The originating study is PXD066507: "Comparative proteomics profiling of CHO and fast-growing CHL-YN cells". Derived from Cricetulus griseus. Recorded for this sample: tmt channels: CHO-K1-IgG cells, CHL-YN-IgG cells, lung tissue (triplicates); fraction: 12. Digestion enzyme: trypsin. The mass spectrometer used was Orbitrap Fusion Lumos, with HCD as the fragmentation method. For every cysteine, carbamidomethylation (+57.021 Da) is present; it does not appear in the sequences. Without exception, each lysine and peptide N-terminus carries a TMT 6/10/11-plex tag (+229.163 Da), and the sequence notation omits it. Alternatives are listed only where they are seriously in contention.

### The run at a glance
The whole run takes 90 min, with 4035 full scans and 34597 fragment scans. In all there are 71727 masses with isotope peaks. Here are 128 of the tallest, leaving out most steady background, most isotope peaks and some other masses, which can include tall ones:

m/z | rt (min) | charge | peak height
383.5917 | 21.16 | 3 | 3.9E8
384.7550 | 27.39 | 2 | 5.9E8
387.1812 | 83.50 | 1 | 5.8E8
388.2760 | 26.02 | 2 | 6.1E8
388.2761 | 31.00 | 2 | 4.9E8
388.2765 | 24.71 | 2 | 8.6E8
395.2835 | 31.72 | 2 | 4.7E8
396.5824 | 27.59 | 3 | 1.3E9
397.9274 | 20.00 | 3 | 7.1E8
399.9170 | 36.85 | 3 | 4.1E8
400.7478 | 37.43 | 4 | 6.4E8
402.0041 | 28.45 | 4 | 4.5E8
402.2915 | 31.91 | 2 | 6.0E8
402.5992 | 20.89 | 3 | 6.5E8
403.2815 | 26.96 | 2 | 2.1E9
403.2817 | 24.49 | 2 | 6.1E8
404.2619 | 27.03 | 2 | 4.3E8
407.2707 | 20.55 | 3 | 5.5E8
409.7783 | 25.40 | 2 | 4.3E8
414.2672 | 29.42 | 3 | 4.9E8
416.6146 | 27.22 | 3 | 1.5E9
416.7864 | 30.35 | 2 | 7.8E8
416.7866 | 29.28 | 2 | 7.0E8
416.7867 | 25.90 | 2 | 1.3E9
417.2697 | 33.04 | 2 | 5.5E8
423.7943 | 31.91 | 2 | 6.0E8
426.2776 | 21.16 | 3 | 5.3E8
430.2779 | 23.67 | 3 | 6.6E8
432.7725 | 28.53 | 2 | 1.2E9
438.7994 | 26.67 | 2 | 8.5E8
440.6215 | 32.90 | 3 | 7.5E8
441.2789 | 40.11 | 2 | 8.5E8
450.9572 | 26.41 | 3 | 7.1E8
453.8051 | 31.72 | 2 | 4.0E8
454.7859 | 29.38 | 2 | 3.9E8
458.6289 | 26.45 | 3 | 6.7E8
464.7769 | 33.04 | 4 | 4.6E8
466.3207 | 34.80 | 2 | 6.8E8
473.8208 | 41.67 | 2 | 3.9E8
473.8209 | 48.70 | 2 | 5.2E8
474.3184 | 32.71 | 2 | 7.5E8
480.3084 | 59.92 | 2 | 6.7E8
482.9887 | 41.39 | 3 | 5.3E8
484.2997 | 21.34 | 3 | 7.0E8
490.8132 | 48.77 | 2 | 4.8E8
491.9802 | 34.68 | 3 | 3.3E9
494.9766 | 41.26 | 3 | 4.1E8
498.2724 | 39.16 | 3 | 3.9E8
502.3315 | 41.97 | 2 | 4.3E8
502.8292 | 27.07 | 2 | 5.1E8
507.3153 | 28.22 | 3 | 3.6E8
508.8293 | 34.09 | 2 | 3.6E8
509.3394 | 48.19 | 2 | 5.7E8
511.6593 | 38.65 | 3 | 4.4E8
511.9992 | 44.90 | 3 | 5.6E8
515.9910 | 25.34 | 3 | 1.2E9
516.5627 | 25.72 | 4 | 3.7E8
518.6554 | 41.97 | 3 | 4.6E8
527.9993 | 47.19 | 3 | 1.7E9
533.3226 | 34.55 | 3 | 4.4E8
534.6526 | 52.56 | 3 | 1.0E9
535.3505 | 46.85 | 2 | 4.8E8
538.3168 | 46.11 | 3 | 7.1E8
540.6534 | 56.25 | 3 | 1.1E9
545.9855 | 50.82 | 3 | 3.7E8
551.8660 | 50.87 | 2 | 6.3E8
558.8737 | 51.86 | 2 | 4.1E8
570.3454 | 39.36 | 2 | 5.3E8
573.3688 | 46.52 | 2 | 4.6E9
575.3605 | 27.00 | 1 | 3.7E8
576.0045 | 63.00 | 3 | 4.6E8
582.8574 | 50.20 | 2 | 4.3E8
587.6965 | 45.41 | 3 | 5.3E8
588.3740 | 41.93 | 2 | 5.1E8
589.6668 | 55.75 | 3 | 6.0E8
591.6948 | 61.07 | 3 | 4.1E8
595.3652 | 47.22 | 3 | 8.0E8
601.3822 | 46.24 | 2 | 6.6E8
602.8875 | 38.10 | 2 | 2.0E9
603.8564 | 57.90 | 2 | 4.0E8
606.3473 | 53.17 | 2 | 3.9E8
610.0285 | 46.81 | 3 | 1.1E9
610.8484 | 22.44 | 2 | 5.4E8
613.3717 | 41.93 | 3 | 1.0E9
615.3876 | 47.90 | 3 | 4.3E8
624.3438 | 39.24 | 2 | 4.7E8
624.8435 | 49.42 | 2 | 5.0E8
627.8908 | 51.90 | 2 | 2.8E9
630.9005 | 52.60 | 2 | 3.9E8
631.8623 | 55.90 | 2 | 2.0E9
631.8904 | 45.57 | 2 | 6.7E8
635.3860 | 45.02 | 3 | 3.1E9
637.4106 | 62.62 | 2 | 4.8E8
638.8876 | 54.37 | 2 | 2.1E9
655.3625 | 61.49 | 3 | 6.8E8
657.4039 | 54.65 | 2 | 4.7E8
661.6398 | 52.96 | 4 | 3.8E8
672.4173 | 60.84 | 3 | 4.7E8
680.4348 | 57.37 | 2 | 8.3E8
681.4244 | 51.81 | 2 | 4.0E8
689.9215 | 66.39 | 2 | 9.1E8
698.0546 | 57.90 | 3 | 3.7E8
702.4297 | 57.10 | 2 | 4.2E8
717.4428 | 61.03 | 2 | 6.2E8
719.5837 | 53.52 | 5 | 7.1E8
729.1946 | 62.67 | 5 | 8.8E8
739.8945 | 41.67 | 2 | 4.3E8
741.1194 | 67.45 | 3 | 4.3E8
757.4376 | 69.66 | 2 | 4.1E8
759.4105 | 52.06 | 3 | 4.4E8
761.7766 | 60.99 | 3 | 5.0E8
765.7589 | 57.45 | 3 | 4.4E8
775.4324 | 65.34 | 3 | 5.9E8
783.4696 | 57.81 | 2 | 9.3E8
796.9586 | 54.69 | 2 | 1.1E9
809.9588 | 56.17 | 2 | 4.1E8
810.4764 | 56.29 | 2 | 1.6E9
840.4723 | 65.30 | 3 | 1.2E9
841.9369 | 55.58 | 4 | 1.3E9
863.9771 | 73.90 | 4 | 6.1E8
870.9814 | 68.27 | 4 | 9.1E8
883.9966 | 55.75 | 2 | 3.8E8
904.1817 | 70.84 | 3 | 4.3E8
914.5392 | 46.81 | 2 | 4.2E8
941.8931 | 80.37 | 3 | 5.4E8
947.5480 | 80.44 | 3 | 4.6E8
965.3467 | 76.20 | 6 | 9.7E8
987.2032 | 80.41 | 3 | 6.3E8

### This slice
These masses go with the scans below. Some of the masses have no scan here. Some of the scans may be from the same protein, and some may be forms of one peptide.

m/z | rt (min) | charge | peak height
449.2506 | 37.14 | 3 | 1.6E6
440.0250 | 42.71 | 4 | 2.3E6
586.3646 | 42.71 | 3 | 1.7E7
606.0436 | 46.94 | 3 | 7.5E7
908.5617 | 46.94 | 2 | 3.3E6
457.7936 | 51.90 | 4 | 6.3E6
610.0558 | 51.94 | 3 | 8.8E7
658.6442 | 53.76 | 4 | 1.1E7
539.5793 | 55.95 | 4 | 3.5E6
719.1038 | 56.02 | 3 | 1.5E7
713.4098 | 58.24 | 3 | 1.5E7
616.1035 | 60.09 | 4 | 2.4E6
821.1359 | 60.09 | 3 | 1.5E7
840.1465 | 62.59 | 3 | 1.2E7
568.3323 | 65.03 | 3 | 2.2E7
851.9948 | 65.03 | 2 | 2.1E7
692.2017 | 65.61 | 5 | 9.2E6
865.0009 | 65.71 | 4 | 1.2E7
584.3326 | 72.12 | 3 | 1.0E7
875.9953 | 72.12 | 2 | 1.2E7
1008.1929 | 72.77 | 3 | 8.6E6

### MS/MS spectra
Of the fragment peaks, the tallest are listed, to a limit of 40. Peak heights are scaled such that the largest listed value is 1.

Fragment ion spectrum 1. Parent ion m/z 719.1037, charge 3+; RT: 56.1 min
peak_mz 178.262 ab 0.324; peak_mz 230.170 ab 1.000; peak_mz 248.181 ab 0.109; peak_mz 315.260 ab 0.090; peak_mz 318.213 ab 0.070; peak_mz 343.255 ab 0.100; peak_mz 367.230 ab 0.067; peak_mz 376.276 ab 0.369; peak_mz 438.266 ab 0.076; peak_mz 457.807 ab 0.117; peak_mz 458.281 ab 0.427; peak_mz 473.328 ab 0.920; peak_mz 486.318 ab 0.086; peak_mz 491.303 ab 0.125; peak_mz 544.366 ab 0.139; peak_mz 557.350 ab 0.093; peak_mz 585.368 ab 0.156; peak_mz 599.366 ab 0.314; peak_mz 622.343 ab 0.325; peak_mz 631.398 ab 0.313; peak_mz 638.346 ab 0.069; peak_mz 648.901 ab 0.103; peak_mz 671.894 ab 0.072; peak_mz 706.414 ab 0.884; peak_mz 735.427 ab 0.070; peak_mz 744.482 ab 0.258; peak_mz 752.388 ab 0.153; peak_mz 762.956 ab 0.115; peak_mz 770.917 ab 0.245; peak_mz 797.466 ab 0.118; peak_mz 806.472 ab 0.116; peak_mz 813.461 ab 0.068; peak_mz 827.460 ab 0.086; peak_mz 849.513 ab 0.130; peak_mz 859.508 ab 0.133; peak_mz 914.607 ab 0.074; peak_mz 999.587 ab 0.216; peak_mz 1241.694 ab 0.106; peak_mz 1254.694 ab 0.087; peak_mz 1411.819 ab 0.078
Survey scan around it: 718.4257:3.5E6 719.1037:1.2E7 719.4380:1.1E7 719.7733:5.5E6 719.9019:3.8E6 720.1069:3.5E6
Ranking: {"LDVKGPEVDISAPK": "confident"}
Protein: Neuroblast differentiation-associated protein AHNAK isoform X20 (Ahnak, A0A9J7GVT0)
Matched peaks: 230.170 -> intact tag; 473.328 -> y2; 706.414 -> b9^2; 458.281 -> b2; 376.276 -> y1; 599.366 -> b7^2; 631.398 -> y4; 744.482 -> y5; 544.366 -> y3; 859.508 -> y6; 849.513 -> y12^2; 797.466 -> b11-H2O^2; 457.807 -> b4^2; 806.472 -> b11^2; 762.956 -> b10^2; 1241.694 -> y10; 648.901 -> b8^2; 343.255 -> b1; 557.350 -> b3; 315.260 -> a1; 486.318 -> b5^2; 1411.819 -> b9; 914.607 -> b4
Probably mixed in: HAAENPGKYNILGTNTIMDK (4+, m/z 719.40): 438.266 -> b2; 491.303 -> y2; 622.343 -> y3; 638.346 -> b4; 735.427 -> y4; 752.388 -> b5

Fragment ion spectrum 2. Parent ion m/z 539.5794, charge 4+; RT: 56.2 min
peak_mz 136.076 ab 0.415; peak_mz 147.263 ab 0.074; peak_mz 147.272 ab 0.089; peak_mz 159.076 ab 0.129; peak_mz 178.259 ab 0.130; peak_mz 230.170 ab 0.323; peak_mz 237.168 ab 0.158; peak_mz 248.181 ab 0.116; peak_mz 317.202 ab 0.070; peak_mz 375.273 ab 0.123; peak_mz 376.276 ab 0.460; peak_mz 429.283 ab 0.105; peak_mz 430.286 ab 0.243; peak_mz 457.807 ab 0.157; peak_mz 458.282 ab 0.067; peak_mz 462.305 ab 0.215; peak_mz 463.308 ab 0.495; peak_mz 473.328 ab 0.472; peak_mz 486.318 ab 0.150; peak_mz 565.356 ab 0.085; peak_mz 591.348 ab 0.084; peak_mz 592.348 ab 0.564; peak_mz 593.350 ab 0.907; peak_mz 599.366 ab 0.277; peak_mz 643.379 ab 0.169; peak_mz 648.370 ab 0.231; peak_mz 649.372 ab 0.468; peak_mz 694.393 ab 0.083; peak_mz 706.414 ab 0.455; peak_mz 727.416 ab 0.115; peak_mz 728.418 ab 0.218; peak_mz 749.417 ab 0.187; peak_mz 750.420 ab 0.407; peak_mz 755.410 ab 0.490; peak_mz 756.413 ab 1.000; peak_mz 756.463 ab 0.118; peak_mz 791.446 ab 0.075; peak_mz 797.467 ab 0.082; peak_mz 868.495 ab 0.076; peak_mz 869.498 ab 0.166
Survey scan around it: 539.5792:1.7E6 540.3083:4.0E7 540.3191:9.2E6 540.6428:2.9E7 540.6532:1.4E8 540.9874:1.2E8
The same neutral mass as scan 1, in a different charge state and at about the same time. Shared peaks include scan 1's b2, b4^2, b5^2, b7^2, b9^2, y1 and y2.
Ranking: {"LDVKGPEVDISAPK": "confident"}
Protein: Neuroblast differentiation-associated protein AHNAK isoform X20 (Ahnak, A0A9J7GVT0)
Matched peaks: 473.328 -> y2; 376.276 -> y1; 706.414 -> b9^2; 230.170 -> intact tag; 599.366 -> b7^2; 430.286 -> a2; 237.168 -> y2^2; 457.807 -> b4^2; 486.318 -> b5^2; 797.467 -> b11-H2O^2; 458.282 -> b2
Probably mixed in: SIYYITGESK (3+, m/z 540.31): 463.308 -> y2; 592.348 -> y3; 593.350 -> b3; 649.372 -> y4; 750.420 -> y5; 756.413 -> b4; 869.498 -> b5

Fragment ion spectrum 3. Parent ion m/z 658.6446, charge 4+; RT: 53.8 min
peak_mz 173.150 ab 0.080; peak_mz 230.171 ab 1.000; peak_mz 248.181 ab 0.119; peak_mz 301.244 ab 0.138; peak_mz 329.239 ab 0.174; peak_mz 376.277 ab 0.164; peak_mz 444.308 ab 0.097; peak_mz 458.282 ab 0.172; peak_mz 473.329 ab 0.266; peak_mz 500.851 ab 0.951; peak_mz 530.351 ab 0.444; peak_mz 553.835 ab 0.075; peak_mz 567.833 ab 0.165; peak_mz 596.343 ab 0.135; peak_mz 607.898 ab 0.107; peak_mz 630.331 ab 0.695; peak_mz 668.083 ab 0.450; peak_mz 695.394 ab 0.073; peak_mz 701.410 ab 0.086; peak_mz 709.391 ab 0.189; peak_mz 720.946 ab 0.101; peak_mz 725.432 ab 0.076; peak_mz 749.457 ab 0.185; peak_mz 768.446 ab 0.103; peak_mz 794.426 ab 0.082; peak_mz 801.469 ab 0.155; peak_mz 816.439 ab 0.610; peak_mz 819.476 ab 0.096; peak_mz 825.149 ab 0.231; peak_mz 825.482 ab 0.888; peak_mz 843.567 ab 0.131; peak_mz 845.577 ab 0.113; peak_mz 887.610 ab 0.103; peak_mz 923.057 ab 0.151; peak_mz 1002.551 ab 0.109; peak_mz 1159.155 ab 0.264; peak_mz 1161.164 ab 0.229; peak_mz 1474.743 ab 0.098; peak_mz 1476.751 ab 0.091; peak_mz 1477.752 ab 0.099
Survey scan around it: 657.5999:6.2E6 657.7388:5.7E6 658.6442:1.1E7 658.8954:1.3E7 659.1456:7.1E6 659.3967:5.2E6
Ranking: {"VEGDFKGPEVDIKGPK": "confident"}
Protein: Neuroblast differentiation-associated protein AHNAK isoform X20 (Ahnak, A0A9J7GVT0)
Matched peaks: 230.171 -> intact tag; 500.851 -> y5^2; 630.331 -> b4; 816.439 -> b11^2; 668.083 -> y12^3; 530.351 -> y3; 473.329 -> y2; 709.391 -> b9^2; 749.457 -> y10^2; 329.239 -> b1; 458.282 -> b2; 567.833 -> b6^2; 376.277 -> y1; 301.244 -> a1; 596.343 -> b7^2; 607.898 -> y7^2; 768.446 -> y15^3; 887.610 -> y4; 720.946 -> y9^2; 444.308 -> y4^2; 701.410 -> b13^3; 725.432 -> y14^3

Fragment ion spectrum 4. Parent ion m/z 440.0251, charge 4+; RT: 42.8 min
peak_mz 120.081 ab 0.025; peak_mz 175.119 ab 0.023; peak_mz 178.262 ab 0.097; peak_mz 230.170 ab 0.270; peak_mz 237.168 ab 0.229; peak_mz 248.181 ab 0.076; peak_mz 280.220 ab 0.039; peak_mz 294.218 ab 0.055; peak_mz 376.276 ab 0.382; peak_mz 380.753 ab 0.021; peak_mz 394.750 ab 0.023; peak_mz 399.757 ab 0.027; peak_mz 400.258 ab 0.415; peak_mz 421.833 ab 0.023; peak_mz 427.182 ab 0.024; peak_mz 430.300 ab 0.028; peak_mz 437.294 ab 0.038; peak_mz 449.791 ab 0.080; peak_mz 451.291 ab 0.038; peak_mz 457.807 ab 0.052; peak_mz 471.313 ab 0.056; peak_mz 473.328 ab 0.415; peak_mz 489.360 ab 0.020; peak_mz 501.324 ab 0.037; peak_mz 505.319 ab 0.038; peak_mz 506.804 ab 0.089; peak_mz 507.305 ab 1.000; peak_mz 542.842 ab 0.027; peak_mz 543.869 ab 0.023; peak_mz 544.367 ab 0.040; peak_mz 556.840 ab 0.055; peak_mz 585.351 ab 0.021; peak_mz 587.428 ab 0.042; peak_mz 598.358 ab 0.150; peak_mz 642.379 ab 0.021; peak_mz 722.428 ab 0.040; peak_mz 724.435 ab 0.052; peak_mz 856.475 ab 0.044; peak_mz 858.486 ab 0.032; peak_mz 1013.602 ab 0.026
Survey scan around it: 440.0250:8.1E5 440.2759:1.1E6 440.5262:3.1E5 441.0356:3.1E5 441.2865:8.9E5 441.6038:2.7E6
Ranking: {"KPDVDVTAPK": "confident"}
Protein: Neuroblast differentiation-associated protein AHNAK isoform X20 (Ahnak, A0A9J7GVT0)
Matched peaks: 507.305 -> b5^2; 400.258 -> b3^2; 473.328 -> y2; 376.276 -> y1; 230.170 -> intact tag; 237.168 -> y2^2; 598.358 -> b7-H2O^2; 449.791 -> b4^2; 294.218 -> b1^2; 556.840 -> b6^2; 587.428 -> b1; 544.367 -> y3; 1013.602 -> b5; 427.182 -> PDVD internal

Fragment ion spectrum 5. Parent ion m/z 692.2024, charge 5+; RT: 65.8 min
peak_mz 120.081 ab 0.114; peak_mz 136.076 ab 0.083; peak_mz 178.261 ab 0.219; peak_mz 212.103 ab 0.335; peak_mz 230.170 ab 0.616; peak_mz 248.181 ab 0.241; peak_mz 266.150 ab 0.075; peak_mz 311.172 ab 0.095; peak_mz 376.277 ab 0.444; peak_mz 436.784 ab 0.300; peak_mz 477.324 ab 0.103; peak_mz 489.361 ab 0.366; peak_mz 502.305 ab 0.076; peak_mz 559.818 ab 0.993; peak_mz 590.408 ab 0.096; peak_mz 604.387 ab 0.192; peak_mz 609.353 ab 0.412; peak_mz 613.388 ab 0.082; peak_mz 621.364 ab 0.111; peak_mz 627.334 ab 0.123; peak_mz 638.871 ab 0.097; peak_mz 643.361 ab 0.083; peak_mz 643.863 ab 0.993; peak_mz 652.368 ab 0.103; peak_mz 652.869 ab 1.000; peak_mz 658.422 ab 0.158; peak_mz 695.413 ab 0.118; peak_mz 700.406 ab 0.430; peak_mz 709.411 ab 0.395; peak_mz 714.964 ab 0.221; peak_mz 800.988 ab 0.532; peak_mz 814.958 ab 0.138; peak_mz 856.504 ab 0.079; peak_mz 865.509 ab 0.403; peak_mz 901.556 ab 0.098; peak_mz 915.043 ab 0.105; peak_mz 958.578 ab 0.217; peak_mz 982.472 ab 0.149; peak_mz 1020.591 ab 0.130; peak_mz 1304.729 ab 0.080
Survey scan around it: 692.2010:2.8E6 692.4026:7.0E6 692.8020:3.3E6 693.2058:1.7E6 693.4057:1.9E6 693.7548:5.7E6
Ranking: {"VKADMDVSLPNVEGDLKGPSLDIK": "confident"}
Protein: Neuroblast differentiation-associated protein AHNAK isoform X20 (Ahnak, A0A9J7GVT0)
Matched peaks: 652.869 -> b8^2; 559.818 -> b6^2; 643.863 -> b8-H2O^2; 230.170 -> intact tag; 800.988 -> y11^2; 376.277 -> y1; 700.406 -> b9-H2O^2; 609.353 -> b7^2; 865.509 -> y12^2; 709.411 -> b9^2; 489.361 -> y2; 212.103 -> PN internal; 436.784 -> b4^2; 714.964 -> y9^2; 958.578 -> y7; 604.387 -> y3; 658.422 -> y8^2; 814.958 -> b11^2; 1020.591 -> y15^2; 915.043 -> y13^2; 901.556 -> y6; 311.172 -> PNV internal; 1304.729 -> b8; 856.504 -> y12-H2O^2; 502.305 -> b5^2

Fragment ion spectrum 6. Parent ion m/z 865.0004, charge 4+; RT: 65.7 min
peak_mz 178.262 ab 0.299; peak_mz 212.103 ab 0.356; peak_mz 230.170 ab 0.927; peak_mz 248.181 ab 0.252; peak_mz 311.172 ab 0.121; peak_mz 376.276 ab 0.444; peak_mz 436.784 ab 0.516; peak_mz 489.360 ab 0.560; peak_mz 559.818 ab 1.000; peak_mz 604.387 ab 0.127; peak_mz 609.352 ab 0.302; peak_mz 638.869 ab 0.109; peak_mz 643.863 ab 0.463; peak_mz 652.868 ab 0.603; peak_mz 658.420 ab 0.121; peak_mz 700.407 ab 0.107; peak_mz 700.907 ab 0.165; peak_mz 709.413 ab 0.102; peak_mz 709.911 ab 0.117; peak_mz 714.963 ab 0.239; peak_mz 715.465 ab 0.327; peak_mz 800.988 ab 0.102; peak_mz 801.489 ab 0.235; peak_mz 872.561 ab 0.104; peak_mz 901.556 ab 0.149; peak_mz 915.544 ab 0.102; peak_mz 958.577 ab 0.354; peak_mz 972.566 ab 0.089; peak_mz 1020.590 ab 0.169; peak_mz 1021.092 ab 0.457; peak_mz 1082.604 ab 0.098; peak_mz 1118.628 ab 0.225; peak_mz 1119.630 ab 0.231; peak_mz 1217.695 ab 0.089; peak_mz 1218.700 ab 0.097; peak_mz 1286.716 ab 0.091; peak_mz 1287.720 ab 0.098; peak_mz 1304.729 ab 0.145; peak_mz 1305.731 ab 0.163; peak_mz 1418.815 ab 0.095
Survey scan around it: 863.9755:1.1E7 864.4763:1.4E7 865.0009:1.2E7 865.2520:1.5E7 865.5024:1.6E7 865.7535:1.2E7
Same neutral mass as scan 5, at another charge and at about the same time. Shared peaks include that scan's y2, y3, y6, y7, y8^2, y9^2, y11^2 and y15^2.
Ranking: {"VKADMDVSLPNVEGDLKGPSLDIK": "confident"}
Protein: Neuroblast differentiation-associated protein AHNAK isoform X20 (Ahnak, A0A9J7GVT0)
Matched peaks: 559.818 -> b6^2; 230.170 -> intact tag; 652.868 -> b8^2; 489.360 -> y2; 436.784 -> b4^2; 643.863 -> b8-H2O^2; 376.276 -> y1; 212.103 -> PN internal; 958.577 -> y7; 715.465 -> y9^2 13C; 609.352 -> b7^2; 714.963 -> y9^2; 1119.630 -> b6 13C; 1118.628 -> b6; 1020.590 -> y15^2; 700.907 -> b9-H2O^2 13C; 1305.731 -> b8 13C; 901.556 -> y6; 1304.729 -> b8; 604.387 -> y3; 311.172 -> PNV internal; 658.420 -> y8^2; 709.911 -> b9^2 13C; 700.407 -> b9-H2O^2; 872.561 -> b4; 800.988 -> y11^2; 709.413 -> b9^2; 1287.720 -> b8-H2O 13C; 1218.700 -> y19-H2O^2; 1286.716 -> b8-H2O; 1217.695 -> b7

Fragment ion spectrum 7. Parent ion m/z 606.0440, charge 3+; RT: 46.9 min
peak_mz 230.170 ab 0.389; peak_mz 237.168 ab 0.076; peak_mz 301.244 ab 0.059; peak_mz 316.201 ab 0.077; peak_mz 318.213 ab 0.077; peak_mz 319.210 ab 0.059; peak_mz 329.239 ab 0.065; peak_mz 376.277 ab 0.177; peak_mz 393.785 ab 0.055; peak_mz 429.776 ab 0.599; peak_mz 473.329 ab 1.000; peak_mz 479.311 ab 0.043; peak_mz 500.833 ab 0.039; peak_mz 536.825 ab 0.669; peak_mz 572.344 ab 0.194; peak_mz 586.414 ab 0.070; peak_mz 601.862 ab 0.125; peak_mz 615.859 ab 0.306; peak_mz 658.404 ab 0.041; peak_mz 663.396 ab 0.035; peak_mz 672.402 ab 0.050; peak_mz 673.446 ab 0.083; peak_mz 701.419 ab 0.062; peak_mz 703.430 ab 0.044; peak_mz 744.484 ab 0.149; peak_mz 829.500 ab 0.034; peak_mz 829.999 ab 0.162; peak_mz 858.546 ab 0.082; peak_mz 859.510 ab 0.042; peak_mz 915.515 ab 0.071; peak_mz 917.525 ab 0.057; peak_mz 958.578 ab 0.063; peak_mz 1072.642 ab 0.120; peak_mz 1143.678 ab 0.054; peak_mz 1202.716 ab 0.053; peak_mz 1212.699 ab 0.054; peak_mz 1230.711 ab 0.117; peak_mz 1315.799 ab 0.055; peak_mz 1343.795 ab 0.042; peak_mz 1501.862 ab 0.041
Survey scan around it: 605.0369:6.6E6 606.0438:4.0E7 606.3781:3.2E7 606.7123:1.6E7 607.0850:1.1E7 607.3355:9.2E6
Ranking: {"VKGDVDASLPK": "confident"}
Protein: Neuroblast differentiation-associated protein AHNAK isoform X20 (Ahnak, A0A9J7GVT0)
Matched peaks: 473.329 -> y2; 536.825 -> b6^2; 429.776 -> b4^2; 230.170 -> intact tag; 615.859 -> b8^2; 572.344 -> b7^2; 376.277 -> y1; 744.484 -> y5; 1072.642 -> b6; 1230.711 -> b8; 673.446 -> y4; 858.546 -> b4; 237.168 -> y2^2; 586.414 -> y3; 329.239 -> b1; 958.578 -> y7; 301.244 -> a1; 1315.799 -> a9; 1143.678 -> b7; 1212.699 -> b8-H2O; 1202.716 -> a8; 672.402 -> b9^2; 479.311 -> b5^2; 1343.795 -> b9; 859.510 -> y6; 663.396 -> b9-H2O^2

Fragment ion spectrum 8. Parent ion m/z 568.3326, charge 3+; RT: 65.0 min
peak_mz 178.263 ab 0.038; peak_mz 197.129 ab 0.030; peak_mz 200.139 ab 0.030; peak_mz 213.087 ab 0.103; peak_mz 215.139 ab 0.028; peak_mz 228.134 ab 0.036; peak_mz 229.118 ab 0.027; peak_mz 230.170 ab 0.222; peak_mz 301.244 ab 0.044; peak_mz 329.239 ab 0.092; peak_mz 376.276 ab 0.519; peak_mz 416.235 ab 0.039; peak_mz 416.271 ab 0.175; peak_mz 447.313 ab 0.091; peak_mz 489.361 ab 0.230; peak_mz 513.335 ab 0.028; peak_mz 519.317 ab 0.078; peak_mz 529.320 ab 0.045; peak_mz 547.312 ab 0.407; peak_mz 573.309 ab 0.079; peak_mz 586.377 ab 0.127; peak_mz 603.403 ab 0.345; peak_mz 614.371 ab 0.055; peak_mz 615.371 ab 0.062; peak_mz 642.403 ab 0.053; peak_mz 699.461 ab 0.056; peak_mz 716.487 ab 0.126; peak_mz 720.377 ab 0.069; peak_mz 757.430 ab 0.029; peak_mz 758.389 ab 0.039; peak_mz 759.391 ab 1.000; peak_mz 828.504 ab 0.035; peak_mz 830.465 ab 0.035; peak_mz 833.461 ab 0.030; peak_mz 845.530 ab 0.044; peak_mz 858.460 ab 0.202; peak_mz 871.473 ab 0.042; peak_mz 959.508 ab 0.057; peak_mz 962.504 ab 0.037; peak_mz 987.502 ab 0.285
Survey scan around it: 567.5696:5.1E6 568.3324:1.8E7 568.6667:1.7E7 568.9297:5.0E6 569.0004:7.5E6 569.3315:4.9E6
Ranking: {"VSMPDVELNLK": "confident"}
Protein: Neuroblast differentiation-associated protein AHNAK isoform X20 (Ahnak, A0A9J7GVT0)
Matched peaks: 759.391 -> b5; 376.276 -> y1; 547.312 -> b3; 603.403 -> y3; 987.502 -> b7; 489.361 -> y2; 230.170 -> intact tag; 858.460 -> b6; 416.271 -> b2; 586.377 -> y3-NH3; 716.487 -> y4; 213.087 -> PD internal; 329.239 -> b1; 519.317 -> a3; 959.508 -> a7; 699.461 -> y4-NH3; 845.530 -> y5; 301.244 -> a1; 228.134 -> LN internal; 830.465 -> a6; 828.504 -> y5-NH3; 200.139 -> LN-CO internal; 229.118 -> VE internal

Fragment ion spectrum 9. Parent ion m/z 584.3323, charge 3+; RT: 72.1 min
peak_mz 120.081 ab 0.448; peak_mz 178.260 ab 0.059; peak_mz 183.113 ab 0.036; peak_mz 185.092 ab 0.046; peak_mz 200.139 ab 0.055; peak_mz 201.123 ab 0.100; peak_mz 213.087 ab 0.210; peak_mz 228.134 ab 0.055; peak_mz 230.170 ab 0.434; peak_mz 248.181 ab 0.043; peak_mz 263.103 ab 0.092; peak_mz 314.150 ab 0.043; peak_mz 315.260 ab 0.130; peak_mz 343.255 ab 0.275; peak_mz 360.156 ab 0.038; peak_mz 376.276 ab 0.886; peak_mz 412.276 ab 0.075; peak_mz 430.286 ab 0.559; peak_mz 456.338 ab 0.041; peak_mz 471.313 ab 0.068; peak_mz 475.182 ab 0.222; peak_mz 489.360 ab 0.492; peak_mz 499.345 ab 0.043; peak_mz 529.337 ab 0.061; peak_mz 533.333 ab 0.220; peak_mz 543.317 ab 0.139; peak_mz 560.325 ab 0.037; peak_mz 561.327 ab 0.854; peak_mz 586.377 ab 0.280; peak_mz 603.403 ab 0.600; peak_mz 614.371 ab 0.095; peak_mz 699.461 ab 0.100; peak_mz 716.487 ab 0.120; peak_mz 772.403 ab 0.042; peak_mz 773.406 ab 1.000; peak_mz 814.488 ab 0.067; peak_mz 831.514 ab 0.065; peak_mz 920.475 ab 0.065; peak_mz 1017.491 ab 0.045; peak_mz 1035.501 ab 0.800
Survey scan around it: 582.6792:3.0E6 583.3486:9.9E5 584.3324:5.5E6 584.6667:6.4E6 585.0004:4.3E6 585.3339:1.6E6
Ranking: {"ISMPDFDLNLK": "confident"}
Protein: Neuroblast differentiation-associated protein AHNAK isoform X20 (Ahnak, A0A9J7GVT0)
Matched peaks: 773.406 -> b5; 376.276 -> y1; 561.327 -> b3; 1035.501 -> b7; 603.403 -> y3; 430.286 -> b2; 489.360 -> y2; 120.081 -> immonium F; 230.170 -> intact tag; 586.377 -> y3-NH3; 343.255 -> b1; 475.182 -> PDFD internal; 533.333 -> a3; 213.087 -> PD internal; 543.317 -> b3-H2O; 315.260 -> a1; 716.487 -> y4; 699.461 -> y4-NH3; 263.103 -> DF internal; 412.276 -> b2-H2O; 814.488 -> y5-NH3; 920.475 -> b6; 831.514 -> y5; 228.134 -> LN internal; 200.139 -> LN-CO internal; 185.092 -> PD-CO internal; 1017.491 -> b7-H2O; 360.156 -> PDF internal

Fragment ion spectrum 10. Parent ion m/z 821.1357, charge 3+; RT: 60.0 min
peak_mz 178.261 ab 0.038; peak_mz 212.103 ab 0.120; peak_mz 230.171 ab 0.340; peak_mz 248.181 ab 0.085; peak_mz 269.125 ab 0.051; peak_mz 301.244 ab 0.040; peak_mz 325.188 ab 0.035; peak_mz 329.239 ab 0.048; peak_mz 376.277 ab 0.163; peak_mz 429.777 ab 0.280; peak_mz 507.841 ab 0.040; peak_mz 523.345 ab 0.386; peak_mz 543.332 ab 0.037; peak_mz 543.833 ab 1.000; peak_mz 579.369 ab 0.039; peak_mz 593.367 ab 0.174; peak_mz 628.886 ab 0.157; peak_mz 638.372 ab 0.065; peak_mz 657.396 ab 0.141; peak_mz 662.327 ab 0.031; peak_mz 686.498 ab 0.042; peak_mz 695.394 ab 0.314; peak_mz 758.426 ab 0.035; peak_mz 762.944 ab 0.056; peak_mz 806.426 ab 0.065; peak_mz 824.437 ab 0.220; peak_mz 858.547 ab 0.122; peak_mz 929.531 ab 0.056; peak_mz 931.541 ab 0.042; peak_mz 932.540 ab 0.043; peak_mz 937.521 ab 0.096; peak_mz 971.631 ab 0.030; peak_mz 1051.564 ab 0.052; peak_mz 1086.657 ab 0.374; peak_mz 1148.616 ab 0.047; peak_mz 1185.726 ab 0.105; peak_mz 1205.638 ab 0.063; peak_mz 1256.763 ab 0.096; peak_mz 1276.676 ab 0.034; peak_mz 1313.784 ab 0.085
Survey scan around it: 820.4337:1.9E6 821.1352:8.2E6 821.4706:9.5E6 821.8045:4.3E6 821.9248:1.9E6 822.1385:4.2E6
Ranking: {"VKGDLDVAGPNLEGDFK": "confident"}
Protein: Neuroblast differentiation-associated protein AHNAK isoform X20 (Ahnak, A0A9J7GVT0)
Matched peaks: 543.833 -> b6^2; 523.345 -> y2; 1086.657 -> b6; 230.171 -> intact tag; 695.394 -> y4; 429.777 -> b4^2; 824.437 -> y5; 593.367 -> b7^2; 376.277 -> y1; 628.886 -> b8^2; 657.396 -> b9^2; 858.547 -> b4; 212.103 -> PN internal; 1185.726 -> b7; 1256.763 -> b8; 937.521 -> y6; 1313.784 -> b9; 638.372 -> y3; 806.426 -> y5-H2O; 1205.638 -> y9; 762.944 -> b11^2; 1051.564 -> y7; 269.125 -> GPN internal; 329.239 -> b1; 1148.616 -> y8; 686.498 -> b2; 301.244 -> a1; 325.188 -> PNL internal; 1276.676 -> y10; 971.631 -> b5

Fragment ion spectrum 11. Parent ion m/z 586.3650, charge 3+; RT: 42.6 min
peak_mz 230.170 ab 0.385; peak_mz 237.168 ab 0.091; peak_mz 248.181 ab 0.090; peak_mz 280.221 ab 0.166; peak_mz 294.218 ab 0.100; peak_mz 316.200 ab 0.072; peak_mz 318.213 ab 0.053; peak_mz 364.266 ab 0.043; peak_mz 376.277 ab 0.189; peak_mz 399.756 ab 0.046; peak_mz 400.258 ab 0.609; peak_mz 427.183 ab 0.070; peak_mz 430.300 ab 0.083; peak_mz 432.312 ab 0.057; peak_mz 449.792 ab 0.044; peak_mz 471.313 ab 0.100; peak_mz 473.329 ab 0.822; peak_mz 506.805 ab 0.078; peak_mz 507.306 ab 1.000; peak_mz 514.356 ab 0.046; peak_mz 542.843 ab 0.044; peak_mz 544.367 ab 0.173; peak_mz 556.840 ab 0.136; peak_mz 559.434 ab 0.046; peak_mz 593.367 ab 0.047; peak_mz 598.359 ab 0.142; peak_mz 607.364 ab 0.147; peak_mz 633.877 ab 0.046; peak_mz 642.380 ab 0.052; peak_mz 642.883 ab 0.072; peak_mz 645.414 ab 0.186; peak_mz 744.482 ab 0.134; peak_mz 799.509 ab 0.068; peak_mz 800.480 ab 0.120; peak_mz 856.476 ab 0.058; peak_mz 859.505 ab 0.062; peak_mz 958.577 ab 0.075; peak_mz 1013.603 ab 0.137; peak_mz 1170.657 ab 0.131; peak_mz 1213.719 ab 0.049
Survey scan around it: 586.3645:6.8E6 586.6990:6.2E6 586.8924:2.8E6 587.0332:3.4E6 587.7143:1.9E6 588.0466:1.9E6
The same neutral mass as scan 4, at another charge and at about the same time. Recurring here: scan 4's b4^2, b5, b5^2, b6^2, y1, y2, y2^2 and y3.
Ranking: {"KPDVDVTAPK": "confident"}
Protein: Neuroblast differentiation-associated protein AHNAK isoform X20 (Ahnak, A0A9J7GVT0)
Matched peaks: 507.306 -> b5^2; 473.329 -> y2; 400.258 -> b3^2; 230.170 -> intact tag; 376.277 -> y1; 645.414 -> y4; 544.367 -> y3; 607.364 -> b7^2; 598.359 -> b7-H2O^2; 1013.603 -> b5; 556.840 -> b6^2; 744.482 -> y5; 1170.657 -> y9; 294.218 -> b1^2; 237.168 -> y2^2; 958.577 -> y7; 642.883 -> b8^2; 427.183 -> PDVD internal; 799.509 -> b3; 859.505 -> y6; 1213.719 -> b7; 559.434 -> a1; 633.877 -> b8-H2O^2; 449.792 -> b4^2

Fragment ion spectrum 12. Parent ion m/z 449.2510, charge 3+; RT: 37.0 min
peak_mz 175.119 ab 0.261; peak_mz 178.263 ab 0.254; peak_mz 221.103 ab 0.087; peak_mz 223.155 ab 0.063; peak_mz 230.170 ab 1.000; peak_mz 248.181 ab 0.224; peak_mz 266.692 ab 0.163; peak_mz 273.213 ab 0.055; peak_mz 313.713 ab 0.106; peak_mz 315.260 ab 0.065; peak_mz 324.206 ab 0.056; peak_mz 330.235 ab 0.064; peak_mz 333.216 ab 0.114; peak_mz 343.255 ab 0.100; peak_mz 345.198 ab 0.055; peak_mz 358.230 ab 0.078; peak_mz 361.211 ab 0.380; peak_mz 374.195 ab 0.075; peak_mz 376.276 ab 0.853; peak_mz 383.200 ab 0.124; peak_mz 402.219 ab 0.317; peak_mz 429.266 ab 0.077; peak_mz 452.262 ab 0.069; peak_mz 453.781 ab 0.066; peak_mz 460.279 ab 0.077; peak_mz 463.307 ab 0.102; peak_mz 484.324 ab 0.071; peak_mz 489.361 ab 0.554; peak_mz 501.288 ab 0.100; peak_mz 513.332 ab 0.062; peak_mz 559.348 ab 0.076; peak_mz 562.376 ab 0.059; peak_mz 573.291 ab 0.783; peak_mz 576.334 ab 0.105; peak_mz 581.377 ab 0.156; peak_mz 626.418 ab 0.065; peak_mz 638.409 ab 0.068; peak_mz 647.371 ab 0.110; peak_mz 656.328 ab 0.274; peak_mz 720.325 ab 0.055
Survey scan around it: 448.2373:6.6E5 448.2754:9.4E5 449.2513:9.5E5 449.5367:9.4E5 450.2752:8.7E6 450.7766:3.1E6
Ranking: {"MPDM(+15.99)HIK": "probable"}
Protein: Neuroblast differentiation-associated protein AHNAK isoform X20 (Ahnak, A0A9J7GVT0)
Matched peaks: 230.170 -> intact tag; 376.276 -> y1; 573.291 -> b3; 489.361 -> y2; 361.211 -> b1; 656.328 -> b4-CH4SO; 333.216 -> a1; 313.713 -> y3^2; 626.418 -> y3; 720.325 -> b4

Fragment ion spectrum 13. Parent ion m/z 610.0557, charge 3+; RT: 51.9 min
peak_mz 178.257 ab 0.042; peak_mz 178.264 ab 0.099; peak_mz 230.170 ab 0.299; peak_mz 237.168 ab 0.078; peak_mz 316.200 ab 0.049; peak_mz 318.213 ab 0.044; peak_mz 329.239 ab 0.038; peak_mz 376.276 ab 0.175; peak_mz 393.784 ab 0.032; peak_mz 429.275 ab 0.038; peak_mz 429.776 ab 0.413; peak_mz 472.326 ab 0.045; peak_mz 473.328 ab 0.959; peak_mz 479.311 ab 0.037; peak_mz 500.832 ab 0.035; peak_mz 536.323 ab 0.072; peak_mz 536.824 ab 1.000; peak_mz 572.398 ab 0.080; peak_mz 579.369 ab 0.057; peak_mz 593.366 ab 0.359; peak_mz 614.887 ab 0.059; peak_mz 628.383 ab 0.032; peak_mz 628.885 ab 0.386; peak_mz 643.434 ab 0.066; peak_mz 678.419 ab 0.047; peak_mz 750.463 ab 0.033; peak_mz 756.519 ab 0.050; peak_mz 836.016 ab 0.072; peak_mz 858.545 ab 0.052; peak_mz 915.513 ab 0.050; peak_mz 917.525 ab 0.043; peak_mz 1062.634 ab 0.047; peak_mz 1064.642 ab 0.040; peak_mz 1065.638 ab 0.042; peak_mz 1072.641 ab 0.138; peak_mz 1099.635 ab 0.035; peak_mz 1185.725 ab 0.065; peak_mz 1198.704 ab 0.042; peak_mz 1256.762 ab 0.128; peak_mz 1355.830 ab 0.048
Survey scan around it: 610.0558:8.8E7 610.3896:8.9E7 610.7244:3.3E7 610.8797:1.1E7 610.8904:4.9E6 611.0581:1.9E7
Ranking: {"VKGDVDLAVPK": "confident"}
Protein: Neuroblast differentiation-associated protein AHNAK isoform X20 (Ahnak, A0A9J7GVT0)
Matched peaks: 536.824 -> b6^2; 473.328 -> y2; 429.776 -> b4^2; 628.885 -> b8^2; 593.366 -> b7^2; 230.170 -> intact tag; 376.276 -> y1; 1072.641 -> b6; 1256.762 -> b8; 572.398 -> y3; 237.168 -> y2^2; 643.434 -> y4; 1185.725 -> b7; 858.545 -> b4; 756.519 -> y5; 1355.830 -> b9; 678.419 -> b9^2; 329.239 -> b1; 479.311 -> b5^2; 750.463 -> y10^2

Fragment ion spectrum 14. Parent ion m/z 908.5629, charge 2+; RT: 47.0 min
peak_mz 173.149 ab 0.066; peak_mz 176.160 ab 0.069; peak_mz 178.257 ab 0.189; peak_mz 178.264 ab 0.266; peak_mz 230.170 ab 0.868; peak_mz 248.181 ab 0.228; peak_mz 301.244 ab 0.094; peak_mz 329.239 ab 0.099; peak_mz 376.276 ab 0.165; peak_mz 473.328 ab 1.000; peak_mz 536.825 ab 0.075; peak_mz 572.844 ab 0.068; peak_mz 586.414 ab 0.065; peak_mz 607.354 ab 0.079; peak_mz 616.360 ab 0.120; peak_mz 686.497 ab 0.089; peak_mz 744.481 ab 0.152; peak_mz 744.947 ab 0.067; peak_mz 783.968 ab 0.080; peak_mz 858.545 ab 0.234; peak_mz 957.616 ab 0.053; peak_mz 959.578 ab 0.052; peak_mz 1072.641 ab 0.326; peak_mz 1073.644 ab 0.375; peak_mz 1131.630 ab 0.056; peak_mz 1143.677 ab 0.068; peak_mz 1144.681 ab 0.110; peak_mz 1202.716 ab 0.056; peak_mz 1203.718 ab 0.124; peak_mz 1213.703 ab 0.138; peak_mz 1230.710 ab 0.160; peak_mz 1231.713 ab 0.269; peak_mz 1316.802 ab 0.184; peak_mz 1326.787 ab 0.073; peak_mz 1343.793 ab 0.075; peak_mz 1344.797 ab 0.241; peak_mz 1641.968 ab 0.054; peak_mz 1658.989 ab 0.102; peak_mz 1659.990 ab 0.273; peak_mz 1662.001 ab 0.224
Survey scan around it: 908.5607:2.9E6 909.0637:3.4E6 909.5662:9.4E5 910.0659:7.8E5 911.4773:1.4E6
The same neutral mass as scan 7, in a different charge state and at about the same time. Recurring here: that scan's b6^2, b7, b8, b9, y1, y2, y3 and y5.
Ranking: {"VKGDVDASLPK": "confident"}
Protein: Neuroblast differentiation-associated protein AHNAK isoform X20 (Ahnak, A0A9J7GVT0)
Matched peaks: 473.328 -> y2; 230.170 -> intact tag; 1073.644 -> b6 13C; 1072.641 -> b6; 858.545 -> b4; 376.276 -> y1; 1230.710 -> b8; 744.481 -> y5; 329.239 -> b1; 301.244 -> a1; 686.497 -> b2; 1343.793 -> b9; 536.825 -> b6^2; 1143.677 -> b7; 586.414 -> y3; 1202.716 -> a8; 957.616 -> b5

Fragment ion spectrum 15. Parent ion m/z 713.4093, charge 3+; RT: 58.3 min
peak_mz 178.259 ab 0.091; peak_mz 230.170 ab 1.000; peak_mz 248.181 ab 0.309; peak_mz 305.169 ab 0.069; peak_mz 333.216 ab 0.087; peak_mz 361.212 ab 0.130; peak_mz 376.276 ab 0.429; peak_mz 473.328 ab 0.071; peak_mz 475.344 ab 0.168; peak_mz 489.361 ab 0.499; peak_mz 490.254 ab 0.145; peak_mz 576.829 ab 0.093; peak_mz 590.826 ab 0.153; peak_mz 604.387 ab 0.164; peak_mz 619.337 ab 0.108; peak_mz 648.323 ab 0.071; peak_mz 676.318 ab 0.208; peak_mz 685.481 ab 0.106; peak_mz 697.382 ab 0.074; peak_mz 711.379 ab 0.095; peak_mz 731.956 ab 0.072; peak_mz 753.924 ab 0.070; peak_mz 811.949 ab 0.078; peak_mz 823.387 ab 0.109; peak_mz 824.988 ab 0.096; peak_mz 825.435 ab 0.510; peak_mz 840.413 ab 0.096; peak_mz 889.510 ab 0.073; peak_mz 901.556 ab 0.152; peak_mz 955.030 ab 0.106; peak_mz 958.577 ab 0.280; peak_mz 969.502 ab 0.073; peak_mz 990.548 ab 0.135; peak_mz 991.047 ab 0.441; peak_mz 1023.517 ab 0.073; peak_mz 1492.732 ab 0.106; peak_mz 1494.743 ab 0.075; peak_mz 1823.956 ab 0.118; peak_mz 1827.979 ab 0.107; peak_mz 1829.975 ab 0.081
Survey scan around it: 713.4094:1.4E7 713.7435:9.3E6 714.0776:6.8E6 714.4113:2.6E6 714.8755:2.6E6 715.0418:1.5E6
Ranking: {"MEGEFKGPSIDIK": "confident"}
Protein: Neuroblast differentiation-associated protein AHNAK isoform X20 (Ahnak, A0A9J7GVT0)
Matched peaks: 230.170 -> intact tag; 825.435 -> b11^2; 489.361 -> y2; 376.276 -> y1; 958.577 -> y7; 676.318 -> b4; 604.387 -> y3; 590.826 -> b6^2; 901.556 -> y6; 490.254 -> b2; 361.212 -> b1; 823.387 -> b5; 619.337 -> b7^2; 824.988 -> y11^2; 711.379 -> b9^2; 333.216 -> a1; 889.510 -> y12^2; 731.956 -> y9^2; 648.323 -> a4

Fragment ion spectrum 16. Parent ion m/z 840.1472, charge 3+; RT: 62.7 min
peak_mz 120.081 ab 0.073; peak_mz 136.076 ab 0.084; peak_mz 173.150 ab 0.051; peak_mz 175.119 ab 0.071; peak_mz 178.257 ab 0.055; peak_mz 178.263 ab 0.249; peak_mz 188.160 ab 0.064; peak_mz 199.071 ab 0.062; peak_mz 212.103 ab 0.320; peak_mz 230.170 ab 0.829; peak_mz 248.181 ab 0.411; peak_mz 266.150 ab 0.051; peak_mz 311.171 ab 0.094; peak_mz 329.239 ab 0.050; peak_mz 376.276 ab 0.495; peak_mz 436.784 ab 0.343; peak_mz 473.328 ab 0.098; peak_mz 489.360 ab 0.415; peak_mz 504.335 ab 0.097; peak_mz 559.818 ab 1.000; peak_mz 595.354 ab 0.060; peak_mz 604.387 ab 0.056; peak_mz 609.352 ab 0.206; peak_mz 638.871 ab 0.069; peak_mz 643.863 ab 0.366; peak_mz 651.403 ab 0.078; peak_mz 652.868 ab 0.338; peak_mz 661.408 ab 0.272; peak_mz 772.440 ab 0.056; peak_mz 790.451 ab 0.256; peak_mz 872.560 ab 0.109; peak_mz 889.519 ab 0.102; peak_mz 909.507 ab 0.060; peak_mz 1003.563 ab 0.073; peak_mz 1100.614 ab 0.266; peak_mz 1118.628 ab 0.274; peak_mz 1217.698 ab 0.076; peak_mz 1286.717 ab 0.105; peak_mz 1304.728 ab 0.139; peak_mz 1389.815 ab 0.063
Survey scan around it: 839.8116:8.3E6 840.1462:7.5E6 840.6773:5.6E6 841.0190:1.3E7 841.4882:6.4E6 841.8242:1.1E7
Ranking: {"VKADMDVSLPNVEGDLK selected as M+1": "confident"}
Protein: Neuroblast differentiation-associated protein AHNAK isoform X20 (Ahnak, A0A9J7GVT0)
Matched peaks: 559.818 -> b6^2; 230.170 -> intact tag; 376.276 -> y1; 489.360 -> y2; 643.863 -> b8-H2O^2; 436.784 -> b4^2; 652.868 -> b8^2; 212.103 -> PN internal; 1118.628 -> b6; 661.408 -> y4; 1100.614 -> y8; 790.451 -> y5; 609.352 -> b7^2; 1304.728 -> b8; 872.560 -> b4; 1286.717 -> b8-H2O; 889.519 -> y6; 311.171 -> PNV internal; 1217.698 -> b7; 1003.563 -> y7; 772.440 -> y5-H2O; 604.387 -> y3; 329.239 -> b1

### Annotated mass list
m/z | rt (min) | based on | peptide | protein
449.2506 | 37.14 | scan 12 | MPDM(+15.99)HIK | Ahnak
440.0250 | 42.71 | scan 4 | KPDVDVTAPK | Ahnak
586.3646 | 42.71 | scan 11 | KPDVDVTAPK | Ahnak
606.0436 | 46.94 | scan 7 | VKGDVDASLPK | Ahnak
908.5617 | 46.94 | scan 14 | VKGDVDASLPK | Ahnak
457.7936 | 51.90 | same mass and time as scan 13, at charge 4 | VKGDVDLAVPK | Ahnak
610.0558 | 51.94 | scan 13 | VKGDVDLAVPK | Ahnak
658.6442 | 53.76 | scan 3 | VEGDFKGPEVDIKGPK | Ahnak
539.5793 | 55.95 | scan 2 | LDVKGPEVDISAPK | Ahnak
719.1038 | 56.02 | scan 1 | LDVKGPEVDISAPK | Ahnak
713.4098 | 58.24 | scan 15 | MEGEFKGPSIDIK | Ahnak
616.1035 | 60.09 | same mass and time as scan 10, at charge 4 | VKGDLDVAGPNLEGDFK | Ahnak
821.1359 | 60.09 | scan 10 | VKGDLDVAGPNLEGDFK | Ahnak
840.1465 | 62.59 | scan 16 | VKADMDVSLPNVEGDLK selected as M+1 | Ahnak
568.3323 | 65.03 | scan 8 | VSMPDVELNLK | Ahnak
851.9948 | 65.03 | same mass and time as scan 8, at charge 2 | VSMPDVELNLK | Ahnak
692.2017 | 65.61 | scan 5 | VKADMDVSLPNVEGDLKGPSLDIK | Ahnak
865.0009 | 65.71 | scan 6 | VKADMDVSLPNVEGDLKGPSLDIK | Ahnak
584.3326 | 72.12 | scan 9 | ISMPDFDLNLK | Ahnak
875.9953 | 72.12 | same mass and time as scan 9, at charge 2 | ISMPDFDLNLK | Ahnak
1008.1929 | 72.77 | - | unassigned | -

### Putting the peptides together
- Scans 1, 2, 3, 4, 5, 6, 7, 8, 9, 10, 11, 12, 13, 14, 15 and 16: 12 peptides of Neuroblast differentiation-associated protein AHNAK isoform X20 (Ahnak, A0A9J7GVT0). These scans cover residues 3048-3071, 3142-3155, 3190-3199, 3230-3240, 3244-3260, 3963-3978, 4080-4103, 4130-4136, 4140-4150 and 4154-4164 of its 5551 residues.